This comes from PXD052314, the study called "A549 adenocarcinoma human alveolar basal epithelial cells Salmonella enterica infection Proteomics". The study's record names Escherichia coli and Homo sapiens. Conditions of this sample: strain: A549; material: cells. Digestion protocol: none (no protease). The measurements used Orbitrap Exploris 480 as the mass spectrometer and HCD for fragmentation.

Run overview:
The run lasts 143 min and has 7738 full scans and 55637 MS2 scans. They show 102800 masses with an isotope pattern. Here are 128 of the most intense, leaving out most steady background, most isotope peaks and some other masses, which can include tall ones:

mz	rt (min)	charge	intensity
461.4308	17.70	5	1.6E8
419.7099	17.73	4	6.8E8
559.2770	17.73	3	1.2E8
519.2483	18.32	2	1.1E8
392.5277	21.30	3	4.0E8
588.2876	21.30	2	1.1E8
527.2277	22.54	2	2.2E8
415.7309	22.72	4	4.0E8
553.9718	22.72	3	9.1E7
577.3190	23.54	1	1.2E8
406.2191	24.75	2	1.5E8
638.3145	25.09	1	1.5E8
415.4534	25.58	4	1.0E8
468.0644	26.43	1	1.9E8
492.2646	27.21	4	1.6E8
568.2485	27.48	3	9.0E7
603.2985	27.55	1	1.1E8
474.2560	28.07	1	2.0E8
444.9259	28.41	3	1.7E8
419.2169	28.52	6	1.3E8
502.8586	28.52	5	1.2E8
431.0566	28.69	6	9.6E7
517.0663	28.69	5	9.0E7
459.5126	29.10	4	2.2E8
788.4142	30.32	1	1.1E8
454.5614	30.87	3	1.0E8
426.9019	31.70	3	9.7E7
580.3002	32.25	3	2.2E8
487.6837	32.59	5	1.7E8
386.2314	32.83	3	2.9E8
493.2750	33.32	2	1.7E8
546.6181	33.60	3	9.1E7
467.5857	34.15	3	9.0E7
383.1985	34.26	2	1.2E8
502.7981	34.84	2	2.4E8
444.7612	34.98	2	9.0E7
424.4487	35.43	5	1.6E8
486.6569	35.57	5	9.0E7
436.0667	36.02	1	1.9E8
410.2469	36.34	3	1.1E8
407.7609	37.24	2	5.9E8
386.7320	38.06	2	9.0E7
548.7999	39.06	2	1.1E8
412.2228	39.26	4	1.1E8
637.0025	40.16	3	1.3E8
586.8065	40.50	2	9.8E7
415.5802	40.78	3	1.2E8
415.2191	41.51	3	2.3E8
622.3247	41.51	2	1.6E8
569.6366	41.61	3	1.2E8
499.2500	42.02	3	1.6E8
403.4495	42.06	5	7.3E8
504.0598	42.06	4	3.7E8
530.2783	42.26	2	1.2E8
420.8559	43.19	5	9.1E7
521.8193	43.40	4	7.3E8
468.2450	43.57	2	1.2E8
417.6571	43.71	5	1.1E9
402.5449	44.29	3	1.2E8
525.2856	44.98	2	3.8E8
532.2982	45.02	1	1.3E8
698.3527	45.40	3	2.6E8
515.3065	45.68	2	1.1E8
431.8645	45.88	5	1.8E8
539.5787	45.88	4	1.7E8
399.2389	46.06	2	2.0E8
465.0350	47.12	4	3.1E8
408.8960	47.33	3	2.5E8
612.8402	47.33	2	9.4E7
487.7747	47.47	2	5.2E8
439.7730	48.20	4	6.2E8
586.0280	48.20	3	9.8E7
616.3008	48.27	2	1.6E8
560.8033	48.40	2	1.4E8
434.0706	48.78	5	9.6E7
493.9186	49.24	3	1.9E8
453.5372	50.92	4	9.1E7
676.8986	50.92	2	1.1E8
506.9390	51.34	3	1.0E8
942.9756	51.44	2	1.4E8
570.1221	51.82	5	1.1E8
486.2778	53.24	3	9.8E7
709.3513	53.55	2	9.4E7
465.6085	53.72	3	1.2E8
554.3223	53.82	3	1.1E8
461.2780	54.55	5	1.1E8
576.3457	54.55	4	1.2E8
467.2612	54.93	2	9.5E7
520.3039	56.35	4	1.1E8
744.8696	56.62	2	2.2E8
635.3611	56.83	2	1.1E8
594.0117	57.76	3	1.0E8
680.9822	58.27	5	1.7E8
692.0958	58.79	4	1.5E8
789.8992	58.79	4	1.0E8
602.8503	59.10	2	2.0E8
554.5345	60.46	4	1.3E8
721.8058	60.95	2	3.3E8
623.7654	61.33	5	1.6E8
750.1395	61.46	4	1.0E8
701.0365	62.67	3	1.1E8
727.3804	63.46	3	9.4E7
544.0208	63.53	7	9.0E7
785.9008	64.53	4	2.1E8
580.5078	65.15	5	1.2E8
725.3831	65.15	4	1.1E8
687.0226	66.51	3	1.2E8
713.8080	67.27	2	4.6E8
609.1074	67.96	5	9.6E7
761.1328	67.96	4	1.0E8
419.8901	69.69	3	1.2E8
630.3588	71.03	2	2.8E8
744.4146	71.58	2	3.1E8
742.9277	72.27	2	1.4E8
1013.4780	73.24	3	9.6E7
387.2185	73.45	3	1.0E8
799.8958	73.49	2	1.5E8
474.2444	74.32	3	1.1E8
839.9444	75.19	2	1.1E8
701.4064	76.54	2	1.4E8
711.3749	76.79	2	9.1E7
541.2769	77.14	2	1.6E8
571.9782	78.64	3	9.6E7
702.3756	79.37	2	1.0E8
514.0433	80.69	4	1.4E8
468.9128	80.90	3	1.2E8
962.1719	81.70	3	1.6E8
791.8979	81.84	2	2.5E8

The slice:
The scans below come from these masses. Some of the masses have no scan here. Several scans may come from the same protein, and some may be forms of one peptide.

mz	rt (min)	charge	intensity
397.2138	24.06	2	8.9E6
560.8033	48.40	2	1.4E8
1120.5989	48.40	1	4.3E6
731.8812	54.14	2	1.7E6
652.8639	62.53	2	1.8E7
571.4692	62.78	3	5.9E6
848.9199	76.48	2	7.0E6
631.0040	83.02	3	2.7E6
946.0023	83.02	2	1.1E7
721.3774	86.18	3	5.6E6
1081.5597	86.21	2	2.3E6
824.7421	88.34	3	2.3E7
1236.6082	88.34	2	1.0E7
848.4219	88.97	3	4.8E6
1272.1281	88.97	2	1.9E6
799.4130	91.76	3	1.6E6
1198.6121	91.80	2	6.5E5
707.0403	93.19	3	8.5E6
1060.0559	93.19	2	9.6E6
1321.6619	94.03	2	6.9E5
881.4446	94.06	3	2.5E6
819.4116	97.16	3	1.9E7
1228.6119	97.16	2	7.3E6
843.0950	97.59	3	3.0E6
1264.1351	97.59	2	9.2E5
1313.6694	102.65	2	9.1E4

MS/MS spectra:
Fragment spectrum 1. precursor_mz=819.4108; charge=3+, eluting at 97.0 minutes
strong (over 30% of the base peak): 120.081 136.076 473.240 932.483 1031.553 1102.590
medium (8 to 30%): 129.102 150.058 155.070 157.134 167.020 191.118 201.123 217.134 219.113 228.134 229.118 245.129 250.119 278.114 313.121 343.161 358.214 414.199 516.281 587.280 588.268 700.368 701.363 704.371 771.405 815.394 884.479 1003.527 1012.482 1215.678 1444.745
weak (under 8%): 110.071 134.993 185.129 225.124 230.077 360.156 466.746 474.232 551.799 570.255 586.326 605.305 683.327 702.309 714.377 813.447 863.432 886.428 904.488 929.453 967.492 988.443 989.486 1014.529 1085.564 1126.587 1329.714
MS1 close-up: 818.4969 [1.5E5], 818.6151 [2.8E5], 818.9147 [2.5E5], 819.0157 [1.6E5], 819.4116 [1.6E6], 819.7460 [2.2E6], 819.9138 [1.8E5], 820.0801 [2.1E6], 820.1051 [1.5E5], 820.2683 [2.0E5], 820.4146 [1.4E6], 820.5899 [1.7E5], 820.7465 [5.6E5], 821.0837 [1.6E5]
What each peak is: 136.076 (immonium Y), 932.483 (b9), 1102.590 (b11), 473.240 (internal DPFI), 1031.553 (b10), 120.081 (immonium F), 313.121 (y2), 150.058 (y1), 1444.745 (b14), 245.129 (internal PF), 343.161 (internal IND), 700.368 (internal PFIDLN), 191.118 (a2), 250.119 (internal NY-CO), 217.134 (internal PF-CO), 1215.678 (b12), 201.123 (internal DI-CO), 704.371 (b7), 516.281 (b10++), 229.118 (internal DI), 771.405 (b15++), 278.114 (internal NY), 414.199 (internal AIND), 219.113 (b2), 358.214 (internal PFI), 157.134 (internal AI-CO), 228.134 (internal IN), 1012.482 (y8), 360.156 (internal DPF), 1329.714 (b13), 551.799 (b11++), 586.326 (internal PFIDL), 1014.529 (b10-NH3), 185.129 (internal AI), 466.746 (b9++), 605.305 (b6), 1085.564 (b11-NH3), 904.488 (a9), 230.077 (internal ND)
Ranked matches:
- AFNSGKVDIVAINDPFIDLNYM	99%

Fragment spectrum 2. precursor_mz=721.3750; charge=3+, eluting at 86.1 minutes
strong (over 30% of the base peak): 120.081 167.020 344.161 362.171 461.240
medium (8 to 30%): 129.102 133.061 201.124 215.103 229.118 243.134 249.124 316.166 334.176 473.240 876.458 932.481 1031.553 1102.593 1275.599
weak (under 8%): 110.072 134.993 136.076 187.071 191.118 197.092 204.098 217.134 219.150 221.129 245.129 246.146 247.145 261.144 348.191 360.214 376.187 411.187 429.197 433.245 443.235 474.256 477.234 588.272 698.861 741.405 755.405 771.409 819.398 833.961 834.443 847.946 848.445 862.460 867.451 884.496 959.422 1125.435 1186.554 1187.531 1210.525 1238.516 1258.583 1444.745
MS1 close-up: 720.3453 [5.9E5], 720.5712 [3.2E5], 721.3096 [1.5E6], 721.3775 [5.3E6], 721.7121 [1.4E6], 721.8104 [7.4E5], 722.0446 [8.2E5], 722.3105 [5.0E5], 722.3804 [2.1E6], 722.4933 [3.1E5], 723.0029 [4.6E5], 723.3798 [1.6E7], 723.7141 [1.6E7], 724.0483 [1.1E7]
Relative to scan 1, this peptide measures about 294.11 Da lighter. Shared peaks include scan 1's b9, b10, b11, b14 and b15++.
What each peak is: 120.081 (immonium F), 229.118 (y2-NH3), 133.061 (y1), 473.240 (internal DPFI), 932.481 (b9), 1102.593 (b11), 1031.553 (b10), 819.398 (b8), 376.187 (internal FID), 771.409 (b15++), 1444.745 (b14), 191.118 (a2), 246.146 (y2), 588.272 (b6-NH3), 474.256 (y4)
Ranked matches:
- AFNSGKVDIVAINDPFIDLN	90%

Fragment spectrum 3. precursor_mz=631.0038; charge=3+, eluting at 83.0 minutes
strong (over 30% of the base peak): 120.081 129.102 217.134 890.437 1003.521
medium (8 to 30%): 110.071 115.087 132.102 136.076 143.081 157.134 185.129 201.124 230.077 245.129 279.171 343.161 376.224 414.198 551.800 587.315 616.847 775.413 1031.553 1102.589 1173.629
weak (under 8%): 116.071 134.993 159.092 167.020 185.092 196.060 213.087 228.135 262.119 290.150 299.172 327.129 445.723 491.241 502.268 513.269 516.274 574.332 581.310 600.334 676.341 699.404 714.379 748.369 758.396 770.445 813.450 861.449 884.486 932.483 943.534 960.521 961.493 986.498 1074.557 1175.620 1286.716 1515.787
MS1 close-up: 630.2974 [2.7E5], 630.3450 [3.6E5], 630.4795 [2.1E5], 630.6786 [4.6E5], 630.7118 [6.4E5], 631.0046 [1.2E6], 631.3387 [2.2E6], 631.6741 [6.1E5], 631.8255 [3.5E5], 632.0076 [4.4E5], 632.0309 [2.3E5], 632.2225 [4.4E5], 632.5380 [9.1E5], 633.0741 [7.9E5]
What each peak is: 120.081 (immonium F), 1003.521 (b10), 890.437 (b9), 217.134 (internal PF-CO), 132.102 (y1), 376.224 (y3), 1173.629 (b12), 245.129 (internal PF), 1102.589 (b11), 279.171 (y2), 343.161 (internal IND), 414.198 (internal AIND), 115.087 (a2), 157.134 (internal AI-CO), 230.077 (internal ND), 587.315 (b12++), 185.129 (internal AI), 775.413 (b8), 143.081 (b2), 551.800 (b11++), 758.396 (b15++), 228.135 (internal IN), 502.268 (b10++), 262.119 (internal FN), 986.498 (b10-NH3), 185.092 (internal DP-CO), 1515.787 (b15), 327.129 (internal NDP), 290.150 (b3), 676.341 (b7), 299.172 (internal AIN), 213.087 (internal DP), 445.723 (b9++), 1286.716 (b13)
Ranked matches:
- AAFNSGKVDIVAINDPFI	99%

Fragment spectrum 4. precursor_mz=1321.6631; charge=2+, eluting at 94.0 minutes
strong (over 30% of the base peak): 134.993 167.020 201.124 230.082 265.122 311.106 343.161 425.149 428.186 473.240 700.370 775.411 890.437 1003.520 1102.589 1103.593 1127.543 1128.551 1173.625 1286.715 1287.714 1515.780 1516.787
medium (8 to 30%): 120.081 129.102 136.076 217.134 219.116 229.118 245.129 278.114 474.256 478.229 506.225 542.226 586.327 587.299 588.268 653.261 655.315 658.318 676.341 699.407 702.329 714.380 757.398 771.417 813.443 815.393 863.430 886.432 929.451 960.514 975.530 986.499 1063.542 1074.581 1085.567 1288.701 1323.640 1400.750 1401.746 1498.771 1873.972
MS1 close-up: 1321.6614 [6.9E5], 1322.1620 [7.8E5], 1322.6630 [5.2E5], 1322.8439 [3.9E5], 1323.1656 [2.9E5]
Compared with scan 3, the neutral mass is about 751.32 Da heavier. Recurring here: scan 3's b7, b8, b9, b10, b11, b12, b13 and b15. Moved by the same mass: scan 3's y3 to 1127.543 (y9 here).
What each peak is: 265.122 (y2), 1516.787 (b15 iso1), 1103.593 (b11 iso1), 1102.589 (b11), 428.186 (y3), 775.411 (b8), 473.240 (internal DPFI), 1003.520 (b10), 1515.780 (b15), 1287.714 (b13 iso1), 890.437 (b9), 1286.715 (b13), 1173.625 (b12), 311.106 (internal YM[Oxidation]), 201.124 (y2-CH4SO), 1128.551 (y9 iso1), 1127.543 (y9), 700.370 (internal PFIDLN), 343.161 (internal IND), 425.149 (internal NYM[Oxidation]), 245.129 (internal PF), 506.225 (internal DLNY), 120.081 (immonium F), 1401.746 (b14 iso1), 542.226 (y4), 676.341 (b7), 986.499 (b10-NH3), 1400.750 (b14), 217.134 (internal PF-CO), 136.076 (immonium Y), 757.398 (b8-H2O), 478.229 (y4-CH4SO), 278.114 (internal NY), 1063.542 (y9-CH4SO), 1085.567 (b11-NH3), 586.327 (internal PFIDL), 655.315 (y5), 975.530 (a10), 229.118 (internal DI)
Ranked matches:
- AAFNSGKVDIVAINDPFIDLNYM[Oxidation]V	99%

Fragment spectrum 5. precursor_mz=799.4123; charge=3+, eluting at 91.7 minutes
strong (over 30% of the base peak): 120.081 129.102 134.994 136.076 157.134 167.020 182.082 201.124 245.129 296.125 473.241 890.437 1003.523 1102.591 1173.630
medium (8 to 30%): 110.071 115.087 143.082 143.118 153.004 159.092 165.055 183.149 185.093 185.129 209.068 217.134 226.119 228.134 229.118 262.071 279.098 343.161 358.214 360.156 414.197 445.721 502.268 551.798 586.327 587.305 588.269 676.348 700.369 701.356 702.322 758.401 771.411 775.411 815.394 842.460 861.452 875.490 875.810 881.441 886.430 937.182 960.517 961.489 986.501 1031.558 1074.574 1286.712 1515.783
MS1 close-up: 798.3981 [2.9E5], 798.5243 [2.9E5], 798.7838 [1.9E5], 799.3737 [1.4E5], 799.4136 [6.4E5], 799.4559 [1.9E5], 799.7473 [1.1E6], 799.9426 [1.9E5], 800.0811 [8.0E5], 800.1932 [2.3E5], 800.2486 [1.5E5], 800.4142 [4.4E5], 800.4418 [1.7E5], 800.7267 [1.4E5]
Compared with scan 3, the neutral mass is about 505.23 Da heavier. Recurring here: that scan's b10, b10++, b11, b11++, b12, b13, b15 and b15++. Shifted by that mass: scan 3's y3 to 881.441 (y7 here).
What each peak is: 120.081 (immonium F), 136.076 (immonium Y), 1003.523 (b10), 473.241 (internal DPFI), 890.437 (b9), 1173.630 (b12), 157.134 (internal AI-CO), 1102.591 (b11), 201.124 (internal DI-CO), 182.082 (y1), 245.129 (internal PF), 296.125 (y2), 217.134 (internal PF-CO), 229.118 (internal DI), 279.098 (y2-NH3), 185.129 (internal AI), 775.411 (b8), 881.441 (y7), 1515.783 (b15), 343.161 (internal IND), 228.134 (internal IN), 700.369 (internal PFIDLN), 1286.712 (b13), 986.501 (b10-NH3), 551.798 (b11++), 360.156 (internal DPF), 115.087 (a2), 414.197 (internal AIND), 586.327 (internal PFIDL), 502.268 (b10++), 758.401 (b15++), 358.214 (internal PFI), 143.082 (b2), 676.348 (b7), 445.721 (b9++)
Ranked matches:
- AAFNSGKVDIVAINDPFIDLNY	99%

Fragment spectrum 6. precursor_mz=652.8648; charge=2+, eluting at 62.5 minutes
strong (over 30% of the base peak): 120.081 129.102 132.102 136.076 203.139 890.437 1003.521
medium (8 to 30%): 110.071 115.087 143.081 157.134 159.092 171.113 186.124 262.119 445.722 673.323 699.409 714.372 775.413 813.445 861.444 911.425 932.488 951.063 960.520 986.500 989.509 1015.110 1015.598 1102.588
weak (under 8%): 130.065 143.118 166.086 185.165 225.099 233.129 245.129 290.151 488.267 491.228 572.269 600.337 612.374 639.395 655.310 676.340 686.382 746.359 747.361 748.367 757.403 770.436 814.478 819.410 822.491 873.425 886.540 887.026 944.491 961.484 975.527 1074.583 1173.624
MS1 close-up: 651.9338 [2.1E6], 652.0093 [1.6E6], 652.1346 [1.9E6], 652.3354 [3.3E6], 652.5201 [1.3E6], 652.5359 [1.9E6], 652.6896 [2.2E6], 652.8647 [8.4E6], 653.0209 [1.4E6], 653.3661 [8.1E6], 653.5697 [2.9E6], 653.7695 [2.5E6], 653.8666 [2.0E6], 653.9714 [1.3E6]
Compared with scan 3, this peptide measures about 586.27 Da lighter. Recurring here: that scan's b7, b8, b9, b9++, b10, b11, b12 and y1.
What each peak is: 120.081 (immonium F), 890.437 (b9), 1003.521 (b10), 203.139 (y2), 132.102 (y1), 1102.588 (b11), 775.413 (b8), 171.113 (internal VA), 445.722 (b9++), 986.500 (b10-NH3), 186.124 (internal GK), 115.087 (a2), 143.081 (b2), 262.119 (internal FN), 975.527 (a10), 676.340 (b7), 757.403 (b8-H2O), 143.118 (internal VA-CO), 290.151 (b3), 1173.624 (b12), 491.228 (b5)
Ranked matches:
- AAFNSGKVDIVAI	99%

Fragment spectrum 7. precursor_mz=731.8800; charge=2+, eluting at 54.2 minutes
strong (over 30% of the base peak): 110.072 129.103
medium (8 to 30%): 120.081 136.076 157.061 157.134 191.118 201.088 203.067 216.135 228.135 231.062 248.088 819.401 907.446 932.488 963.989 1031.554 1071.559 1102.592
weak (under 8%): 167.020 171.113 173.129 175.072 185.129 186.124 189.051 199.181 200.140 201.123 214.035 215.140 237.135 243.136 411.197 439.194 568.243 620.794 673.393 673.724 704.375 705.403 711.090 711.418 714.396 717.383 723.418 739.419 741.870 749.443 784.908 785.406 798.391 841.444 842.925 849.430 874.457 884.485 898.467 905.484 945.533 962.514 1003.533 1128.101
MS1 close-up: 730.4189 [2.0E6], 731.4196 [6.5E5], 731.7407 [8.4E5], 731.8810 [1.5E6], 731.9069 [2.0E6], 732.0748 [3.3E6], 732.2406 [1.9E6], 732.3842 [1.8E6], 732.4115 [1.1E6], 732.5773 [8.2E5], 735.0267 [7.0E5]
Against scan 2, the neutral mass is about 699.36 Da lighter. Recurring here: that scan's b8, b9, b10 and b11.
What each peak is: 248.088 (y2), 120.081 (immonium F), 932.488 (b9), 1102.592 (b11), 231.062 (y2-NH3), 819.401 (b8), 1031.554 (b10), 191.118 (a2), 704.375 (b7)
Ranked matches:
- AFNSGKVDIVAIND	90%

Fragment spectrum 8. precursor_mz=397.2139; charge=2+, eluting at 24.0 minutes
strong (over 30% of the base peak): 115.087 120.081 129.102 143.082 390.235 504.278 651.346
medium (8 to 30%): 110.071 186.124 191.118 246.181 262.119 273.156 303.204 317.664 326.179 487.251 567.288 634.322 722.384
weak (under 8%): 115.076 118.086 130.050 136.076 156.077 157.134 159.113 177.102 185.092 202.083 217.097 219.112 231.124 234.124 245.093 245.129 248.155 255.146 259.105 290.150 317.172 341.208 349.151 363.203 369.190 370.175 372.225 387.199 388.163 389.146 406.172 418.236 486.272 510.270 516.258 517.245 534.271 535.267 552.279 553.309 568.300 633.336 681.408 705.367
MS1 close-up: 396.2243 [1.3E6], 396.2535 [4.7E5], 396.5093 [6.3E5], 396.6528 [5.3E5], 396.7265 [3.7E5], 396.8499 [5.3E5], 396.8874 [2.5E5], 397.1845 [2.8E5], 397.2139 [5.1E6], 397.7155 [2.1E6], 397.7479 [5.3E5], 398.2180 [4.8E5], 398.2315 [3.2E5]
What each peak is: 120.081 (immonium F), 651.346 (y6), 115.087 (a2), 504.278 (y5), 143.082 (b2), 390.235 (y4), 722.384 (y7), 186.124 (internal GK), 191.118 (internal AF-CO), 303.204 (y3), 487.251 (y5-NH3), 273.156 (internal SGK), 262.119 (internal FN), 246.181 (y2), 326.179 (y6++), 317.664 (y6-NH3++), 634.322 (y6-NH3), 202.083 (internal NS), 219.112 (internal AF), 118.086 (y1), 349.151 (internal FNS), 387.199 (internal NSGK), 486.272 (y5-H2O), 372.225 (y4-H2O), 255.146 (internal SGK-H2O), 633.336 (y6-H2O), 234.124 (internal FN-CO), 317.172 (y6-H2O++), 259.105 (internal NSG), 290.150 (b3), 406.172 (internal FNSG)
Ranked matches:
- AAFNSGKV	99%

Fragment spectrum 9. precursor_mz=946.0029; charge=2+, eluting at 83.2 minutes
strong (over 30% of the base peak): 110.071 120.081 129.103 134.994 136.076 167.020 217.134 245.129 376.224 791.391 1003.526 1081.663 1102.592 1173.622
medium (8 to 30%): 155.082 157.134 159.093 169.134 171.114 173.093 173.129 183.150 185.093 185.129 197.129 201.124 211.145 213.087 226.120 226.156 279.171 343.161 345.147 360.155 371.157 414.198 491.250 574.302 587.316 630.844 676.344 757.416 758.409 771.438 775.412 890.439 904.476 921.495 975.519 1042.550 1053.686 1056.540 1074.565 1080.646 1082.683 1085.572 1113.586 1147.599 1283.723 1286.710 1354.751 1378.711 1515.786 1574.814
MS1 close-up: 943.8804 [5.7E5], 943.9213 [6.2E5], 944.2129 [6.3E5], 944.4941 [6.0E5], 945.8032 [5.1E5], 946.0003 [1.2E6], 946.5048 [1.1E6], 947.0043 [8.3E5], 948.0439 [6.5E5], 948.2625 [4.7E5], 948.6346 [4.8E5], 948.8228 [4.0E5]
Same neutral mass as scan 3, in a different charge state and at about the same time. Shared peaks include that scan's b10, b11, b12, b12++, b13, b15, y2 and y3.
What each peak is: 376.224 (y3), 120.081 (immonium F), 1173.622 (b12), 1102.592 (b11), 1003.526 (b10), 279.171 (y2), 890.439 (b9), 775.412 (b8), 1515.786 (b15), 491.250 (y4), 1286.710 (b13), 676.344 (b7), 360.155 (internal DPF), 1085.572 (b11-NH3), 587.316 (b12++), 343.161 (internal IND), 414.198 (internal AIND)
Ranked matches:
- AAFNSGKVDIVAINDPFI	99%

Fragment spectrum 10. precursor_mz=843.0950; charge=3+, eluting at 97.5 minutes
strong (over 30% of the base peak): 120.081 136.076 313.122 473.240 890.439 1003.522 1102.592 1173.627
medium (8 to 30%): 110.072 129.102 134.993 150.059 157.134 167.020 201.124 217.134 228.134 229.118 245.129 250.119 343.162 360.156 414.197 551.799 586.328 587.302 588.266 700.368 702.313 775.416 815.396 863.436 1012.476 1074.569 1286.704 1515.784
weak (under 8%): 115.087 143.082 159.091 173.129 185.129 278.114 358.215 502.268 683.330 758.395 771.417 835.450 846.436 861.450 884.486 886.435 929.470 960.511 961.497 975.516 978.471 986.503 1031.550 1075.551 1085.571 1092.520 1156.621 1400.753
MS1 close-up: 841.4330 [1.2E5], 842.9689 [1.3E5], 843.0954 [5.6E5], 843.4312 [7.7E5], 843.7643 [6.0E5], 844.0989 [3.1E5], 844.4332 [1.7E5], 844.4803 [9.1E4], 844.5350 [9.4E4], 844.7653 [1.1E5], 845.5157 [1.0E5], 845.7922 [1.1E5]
Against scan 1, the neutral mass is about 71.05 Da heavier. Recurring here: scan 1's y1, y2 and y8. Moved by the same mass, divided by the ion's charge: that scan's b7 to 775.416 (b8 here), b9 to 1003.522 (b10 here), b9++ to 502.268 (b10++ here), b10 to 1102.592 (b11 here), b10++ to 551.799 (b11++ here).
What each peak is: 136.076 (immonium Y), 1003.522 (b10), 473.240 (internal DPFI), 120.081 (immonium F), 1173.627 (b12), 890.439 (b9), 1102.592 (b11), 313.122 (y2), 245.129 (internal PF), 1515.784 (b15), 150.059 (y1), 700.368 (internal PFIDLN), 217.134 (internal PF-CO), 201.124 (internal DI-CO), 343.162 (internal IND), 250.119 (internal NY-CO), 1286.704 (b13), 775.416 (b8), 229.118 (internal DI), 228.134 (internal IN), 551.799 (b11++), 157.134 (internal AI-CO), 1012.476 (y8), 360.156 (internal DPF), 586.328 (internal PFIDL), 414.197 (internal AIND), 278.114 (internal NY), 502.268 (b10++), 358.215 (internal PFI), 986.503 (b10-NH3), 758.395 (b15++), 1085.571 (b11-NH3), 185.129 (internal AI), 1400.753 (b14), 115.087 (a2), 143.082 (b2)
Ranked matches:
- AAFNSGKVDIVAINDPFIDLNYM	90%

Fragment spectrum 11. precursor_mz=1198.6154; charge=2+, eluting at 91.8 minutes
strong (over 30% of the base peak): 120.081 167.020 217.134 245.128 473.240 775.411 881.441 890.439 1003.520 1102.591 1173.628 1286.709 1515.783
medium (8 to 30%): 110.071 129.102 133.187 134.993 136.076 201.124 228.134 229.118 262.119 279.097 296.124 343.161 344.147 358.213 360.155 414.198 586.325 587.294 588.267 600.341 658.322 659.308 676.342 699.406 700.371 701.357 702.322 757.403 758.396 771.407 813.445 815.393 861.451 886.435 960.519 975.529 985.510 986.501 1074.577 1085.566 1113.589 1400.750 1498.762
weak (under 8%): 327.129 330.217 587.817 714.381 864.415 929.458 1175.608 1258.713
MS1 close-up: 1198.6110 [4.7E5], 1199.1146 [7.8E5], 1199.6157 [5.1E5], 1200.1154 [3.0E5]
The same neutral mass as scan 5, at another charge and at about the same time. Shared peaks include that scan's b10, b11, b12, b13, b15, b15++, y2 and y7.
What each peak is: 473.240 (internal DPFI), 1102.591 (b11), 1515.783 (b15), 1173.628 (b12), 1003.520 (b10), 245.128 (internal PF), 1286.709 (b13), 775.411 (b8), 890.439 (b9), 881.441 (y7), 217.134 (internal PF-CO), 120.081 (immonium F), 296.124 (y2), 700.371 (internal PFIDLN), 1400.750 (b14), 343.161 (internal IND), 360.155 (internal DPF), 229.118 (internal DI), 136.076 (immonium Y), 201.124 (internal DI-CO), 586.325 (internal PFIDL), 358.213 (internal PFI), 228.134 (internal IN), 986.501 (b10-NH3), 676.342 (b7), 758.396 (b15++), 414.198 (internal AIND), 757.403 (b8-H2O), 279.097 (y2-NH3), 1085.566 (b11-NH3), 1498.762 (b15-NH3), 985.510 (b10-H2O), 975.529 (a10), 262.119 (internal FN), 864.415 (y7-NH3), 1258.713 (a13), 327.129 (internal NDP)
Ranked matches:
- AAFNSGKVDIVAINDPFIDLNY	90%

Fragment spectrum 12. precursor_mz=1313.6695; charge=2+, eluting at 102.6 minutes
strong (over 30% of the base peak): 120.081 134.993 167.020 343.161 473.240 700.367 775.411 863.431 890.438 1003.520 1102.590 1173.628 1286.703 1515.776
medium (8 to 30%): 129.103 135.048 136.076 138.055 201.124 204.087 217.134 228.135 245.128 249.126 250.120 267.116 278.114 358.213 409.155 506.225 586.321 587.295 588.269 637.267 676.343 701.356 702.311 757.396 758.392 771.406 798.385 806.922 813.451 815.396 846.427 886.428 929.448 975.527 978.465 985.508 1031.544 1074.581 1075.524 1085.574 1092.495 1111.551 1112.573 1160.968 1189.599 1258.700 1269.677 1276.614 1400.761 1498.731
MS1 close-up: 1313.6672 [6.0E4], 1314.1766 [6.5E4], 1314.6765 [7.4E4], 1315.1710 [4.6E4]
Compared with scan 4, this peptide measures about 15.99 Da lighter. Recurring here: scan 4's b8, b9, b10, b11, b12, b13, b14 and b15. Shifted by that mass: that scan's y9 to 1111.551.
What each peak is: 1515.776 (b15), 1102.590 (b11), 473.240 (internal DPFI), 1286.703 (b13), 1003.520 (b10), 1173.628 (b12), 775.411 (b8), 890.438 (b9), 700.367 (internal PFIDLN), 120.081 (immonium F), 343.161 (internal IND), 245.128 (internal PF), 506.225 (internal DLNY), 1400.761 (b14), 1111.551 (y9), 278.114 (internal NY), 136.076 (immonium Y), 217.134 (internal PF-CO), 250.120 (internal NY-CO), 676.343 (b7), 758.392 (b15++), 586.321 (internal PFIDL), 985.508 (b10-H2O), 806.922 (b16++), 249.126 (y2), 757.396 (b8-H2O), 228.135 (internal IN), 1085.574 (b11-NH3), 1269.677 (b13-NH3), 358.213 (internal PFI), 975.527 (a10), 1189.599 (b22++), 409.155 (internal NYM), 1031.544 (y18-NH3++)
Ranked matches:
- AAFNSGKVDIVAINDPFIDLNYMV	90%

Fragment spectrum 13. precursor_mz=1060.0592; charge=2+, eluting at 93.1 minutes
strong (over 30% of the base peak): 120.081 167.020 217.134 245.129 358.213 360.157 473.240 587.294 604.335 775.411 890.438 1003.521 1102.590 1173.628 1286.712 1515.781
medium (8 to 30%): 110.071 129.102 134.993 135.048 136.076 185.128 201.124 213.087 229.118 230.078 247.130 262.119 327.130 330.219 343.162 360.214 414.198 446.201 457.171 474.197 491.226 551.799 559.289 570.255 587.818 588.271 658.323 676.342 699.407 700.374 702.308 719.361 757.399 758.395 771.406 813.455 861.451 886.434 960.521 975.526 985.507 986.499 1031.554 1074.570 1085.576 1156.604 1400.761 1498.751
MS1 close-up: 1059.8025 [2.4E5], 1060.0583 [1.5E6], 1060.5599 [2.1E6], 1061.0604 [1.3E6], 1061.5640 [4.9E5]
Compared with scan 9, the neutral mass is about 228.11 Da heavier. Recurring here: scan 9's b7, b8, b9, b10, b11, b12, b13 and b15. Moved by the same mass: that scan's y3 to 604.335 (y5 here), y4 to 719.361 (y6 here).
What each peak is: 245.129 (internal PF), 473.240 (internal DPFI), 604.335 (y5), 1102.590 (b11), 1173.628 (b12), 1515.781 (b15), 217.134 (internal PF-CO), 1003.521 (b10), 120.081 (immonium F), 890.438 (b9), 1286.712 (b13), 775.411 (b8), 360.157 (internal DPF), 358.213 (internal PFI), 229.118 (y2-H2O), 414.198 (internal AIND), 1400.761 (b14), 758.395 (b15++), 676.342 (b7), 343.162 (internal IND), 327.130 (internal NDP), 757.399 (b8-H2O), 551.799 (b11++), 474.197 (b5-NH3), 247.130 (y2), 360.214 (y3), 986.499 (b10-NH3), 719.361 (y6), 1498.751 (b15-NH3), 491.226 (b5), 975.526 (a10), 213.087 (internal DP), 1156.604 (b12-NH3), 185.128 (internal AI), 262.119 (internal FN), 230.078 (internal ND), 985.507 (b10-H2O)
Ranked matches:
- AAFNSGKVDIVAINDPFIDL	99%

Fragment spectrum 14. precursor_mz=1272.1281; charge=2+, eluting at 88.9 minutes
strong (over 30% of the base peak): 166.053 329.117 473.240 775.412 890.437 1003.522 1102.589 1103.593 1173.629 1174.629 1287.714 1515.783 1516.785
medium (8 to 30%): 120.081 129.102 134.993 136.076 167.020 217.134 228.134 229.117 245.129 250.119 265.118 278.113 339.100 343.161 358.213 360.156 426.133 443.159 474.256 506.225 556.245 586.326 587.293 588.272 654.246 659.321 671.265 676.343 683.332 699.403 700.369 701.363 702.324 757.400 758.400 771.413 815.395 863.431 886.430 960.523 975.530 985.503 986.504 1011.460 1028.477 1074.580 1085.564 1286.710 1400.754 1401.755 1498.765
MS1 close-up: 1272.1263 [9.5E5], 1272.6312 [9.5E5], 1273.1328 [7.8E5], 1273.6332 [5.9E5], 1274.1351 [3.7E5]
Relative to scan 10, this peptide measures about 15.98 Da heavier. The peaks in common include that scan's b9, b10, b11, b12, b13, b14, b15 and b15++. Shifted by that mass: that scan's y8 to 1028.477.
What each peak is: 329.117 (y2), 1516.785 (b15 iso1), 473.240 (internal DPFI), 166.053 (y1), 1103.593 (b11 iso1), 1102.589 (b11), 1003.522 (b10), 775.412 (b8), 1287.714 (b13 iso1), 1515.783 (b15), 1174.629 (b12 iso1), 890.437 (b9), 1173.629 (b12), 443.159 (y3), 1286.710 (b13), 1028.477 (y8), 343.161 (internal IND), 245.129 (internal PF), 700.369 (internal PFIDLN), 120.081 (immonium F), 250.119 (internal NY-CO), 1401.755 (b14 iso1), 278.113 (internal NY), 217.134 (internal PF-CO), 676.343 (b7), 426.133 (y3-NH3), 506.225 (internal DLNY), 556.245 (y4), 586.326 (internal PFIDL), 1400.754 (b14), 136.076 (immonium Y), 654.246 (y5-NH3), 757.400 (b8-H2O), 758.400 (b15++), 986.504 (b10-NH3), 671.265 (y5), 265.118 (y2-CH4SO), 1085.564 (b11-NH3), 358.213 (internal PFI), 975.530 (a10), 229.117 (internal DI), 228.134 (internal IN), 659.321 (b7-NH3), 1498.765 (b15-NH3), 360.156 (internal DPF), 985.503 (b10-H2O)
Ranked matches:
- AAFNSGKVDIVAINDPFIDLNYM[Oxidation]	99%

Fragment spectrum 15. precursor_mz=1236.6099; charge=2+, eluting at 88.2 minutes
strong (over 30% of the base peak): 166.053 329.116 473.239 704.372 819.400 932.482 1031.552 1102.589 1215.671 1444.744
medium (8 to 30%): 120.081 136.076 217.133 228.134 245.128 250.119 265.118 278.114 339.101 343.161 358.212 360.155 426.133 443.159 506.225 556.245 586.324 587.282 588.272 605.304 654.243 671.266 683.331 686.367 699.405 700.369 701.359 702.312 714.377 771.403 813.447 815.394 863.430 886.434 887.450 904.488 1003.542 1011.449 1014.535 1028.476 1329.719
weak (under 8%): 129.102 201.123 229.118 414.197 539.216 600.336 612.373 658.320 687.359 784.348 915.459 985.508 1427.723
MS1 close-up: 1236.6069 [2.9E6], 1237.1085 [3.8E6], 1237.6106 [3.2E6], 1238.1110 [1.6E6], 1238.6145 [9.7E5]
Against scan 1, the neutral mass is about 15.99 Da heavier. Shared peaks include that scan's b7, b9, b10, b11, b12, b13, b14 and b15++. Moved by the same mass: scan 1's y1 to 166.053, y2 to 329.116, y8 to 1028.476.
What each peak is: 329.116 (y2), 166.053 (y1), 1031.552 (b10), 473.239 (internal DPFI), 1444.744 (b14), 932.482 (b9), 704.372 (b7), 1102.589 (b11), 1215.671 (b12), 819.400 (b8), 443.159 (y3), 1028.476 (y8), 343.161 (internal IND), 250.119 (internal NY-CO), 700.369 (internal PFIDLN), 245.128 (internal PF), 588.272 (b6-NH3), 605.304 (b6), 1329.719 (b13), 278.114 (internal NY), 556.245 (y4), 506.225 (internal DLNY), 586.324 (internal PFIDL), 217.133 (internal PF-CO), 771.403 (b15++), 426.133 (y3-NH3), 654.243 (y5-NH3), 358.212 (internal PFI), 671.266 (y5), 904.488 (a9), 686.367 (b7-H2O), 265.118 (y2-CH4SO), 136.076 (immonium Y), 1011.449 (y8-NH3), 360.155 (internal DPF), 120.081 (immonium F), 228.134 (internal IN), 784.348 (y6), 229.118 (internal DI), 1427.723 (b14-NH3), 915.459 (b9-NH3), 201.123 (internal DI-CO), 414.197 (internal AIND), 539.216 (y4-NH3)
Ranked matches:
- AFNSGKVDIVAINDPFIDLNYM[Oxidation]	99%

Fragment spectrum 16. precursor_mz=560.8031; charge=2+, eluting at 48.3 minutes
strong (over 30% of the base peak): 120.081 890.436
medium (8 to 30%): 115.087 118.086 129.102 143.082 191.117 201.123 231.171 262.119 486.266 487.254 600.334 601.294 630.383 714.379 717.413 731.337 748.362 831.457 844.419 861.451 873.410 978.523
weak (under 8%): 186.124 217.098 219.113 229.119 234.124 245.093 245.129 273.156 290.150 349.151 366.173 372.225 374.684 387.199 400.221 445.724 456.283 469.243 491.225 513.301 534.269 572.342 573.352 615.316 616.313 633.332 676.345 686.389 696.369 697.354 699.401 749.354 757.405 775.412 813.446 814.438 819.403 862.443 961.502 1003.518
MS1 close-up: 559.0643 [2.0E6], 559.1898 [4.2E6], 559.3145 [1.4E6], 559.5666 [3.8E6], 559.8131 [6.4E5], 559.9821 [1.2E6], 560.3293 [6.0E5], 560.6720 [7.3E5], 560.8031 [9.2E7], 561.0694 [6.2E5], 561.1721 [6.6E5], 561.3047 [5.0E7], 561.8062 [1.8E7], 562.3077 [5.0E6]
Against scan 6, the neutral mass is about 184.12 Da lighter. Shared peaks include scan 6's b2, b3, b5, b7, b8, b9, b9++ and b10.
What each peak is: 120.081 (immonium F), 890.436 (b9), 831.457 (y8), 118.086 (y1), 115.087 (a2), 717.413 (y7), 262.119 (internal FN), 143.082 (b2), 630.383 (y6), 873.410 (b9-NH3), 231.171 (y2), 191.117 (internal AF-CO), 201.123 (internal DI-CO), 978.523 (y9), 290.150 (b3), 372.225 (internal SGKV), 1003.518 (b10), 814.438 (y8-NH3), 775.412 (b8), 400.221 (internal GKVD), 186.124 (internal GK), 273.156 (internal SGK), 234.124 (internal FN-CO), 862.443 (a9), 699.401 (y7-H2O), 229.119 (internal DI), 813.446 (y8-H2O), 387.199 (internal NSGK), 219.113 (internal AF), 676.345 (b7), 491.225 (b5), 456.283 (internal KVDI), 961.502 (y9-NH3), 349.151 (internal FNS), 445.724 (b9++), 757.405 (b8-H2O)
Ranked matches:
- AAFNSGKVDIV	99%

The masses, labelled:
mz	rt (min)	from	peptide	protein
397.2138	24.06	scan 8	AAFNSGKV	GAPDH
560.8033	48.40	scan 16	AAFNSGKVDIV	GAPDH
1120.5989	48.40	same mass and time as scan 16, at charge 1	AAFNSGKVDIV	GAPDH
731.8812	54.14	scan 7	AFNSGKVDIVAIND	GAPDH
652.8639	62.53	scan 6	AAFNSGKVDIVAI	GAPDH
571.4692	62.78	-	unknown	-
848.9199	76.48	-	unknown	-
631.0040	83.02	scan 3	AAFNSGKVDIVAINDPFI	GAPDH
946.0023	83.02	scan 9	AAFNSGKVDIVAINDPFI	GAPDH
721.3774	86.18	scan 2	AFNSGKVDIVAINDPFIDLN	GAPDH
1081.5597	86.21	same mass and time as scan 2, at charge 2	AFNSGKVDIVAINDPFIDLN	GAPDH
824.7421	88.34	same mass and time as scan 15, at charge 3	AFNSGKVDIVAINDPFIDLNYM[Oxidation]	GAPDH
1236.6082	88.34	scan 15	AFNSGKVDIVAINDPFIDLNYM[Oxidation]	GAPDH
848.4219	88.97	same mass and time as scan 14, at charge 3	AAFNSGKVDIVAINDPFIDLNYM[Oxidation]	GAPDH
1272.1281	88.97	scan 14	AAFNSGKVDIVAINDPFIDLNYM[Oxidation]	GAPDH
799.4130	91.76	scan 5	AAFNSGKVDIVAINDPFIDLNY	GAPDH
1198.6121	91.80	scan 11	AAFNSGKVDIVAINDPFIDLNY	GAPDH
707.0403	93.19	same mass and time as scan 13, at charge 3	AAFNSGKVDIVAINDPFIDL	GAPDH
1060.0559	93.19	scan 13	AAFNSGKVDIVAINDPFIDL	GAPDH
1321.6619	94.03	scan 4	AAFNSGKVDIVAINDPFIDLNYM[Oxidation]V	GAPDH
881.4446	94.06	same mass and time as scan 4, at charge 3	AAFNSGKVDIVAINDPFIDLNYM[Oxidation]V	GAPDH
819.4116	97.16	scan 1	AFNSGKVDIVAINDPFIDLNYM	GAPDH
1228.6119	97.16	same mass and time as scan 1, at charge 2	AFNSGKVDIVAINDPFIDLNYM	GAPDH
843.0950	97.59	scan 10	AAFNSGKVDIVAINDPFIDLNYM	GAPDH
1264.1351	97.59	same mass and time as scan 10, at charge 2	AAFNSGKVDIVAINDPFIDLNYM	GAPDH
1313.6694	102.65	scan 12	AAFNSGKVDIVAINDPFIDLNYMV	GAPDH

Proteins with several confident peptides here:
- Scans 1, 2, 3, 4, 5, 6, 7, 8, 9, 10, 11, 12, 13, 14, 15 and 16: 11 peptides of Glyceraldehyde-3-phosphate dehydrogenase (GAPDH, P04406). These scans cover residues 21-44 of its 335 residues.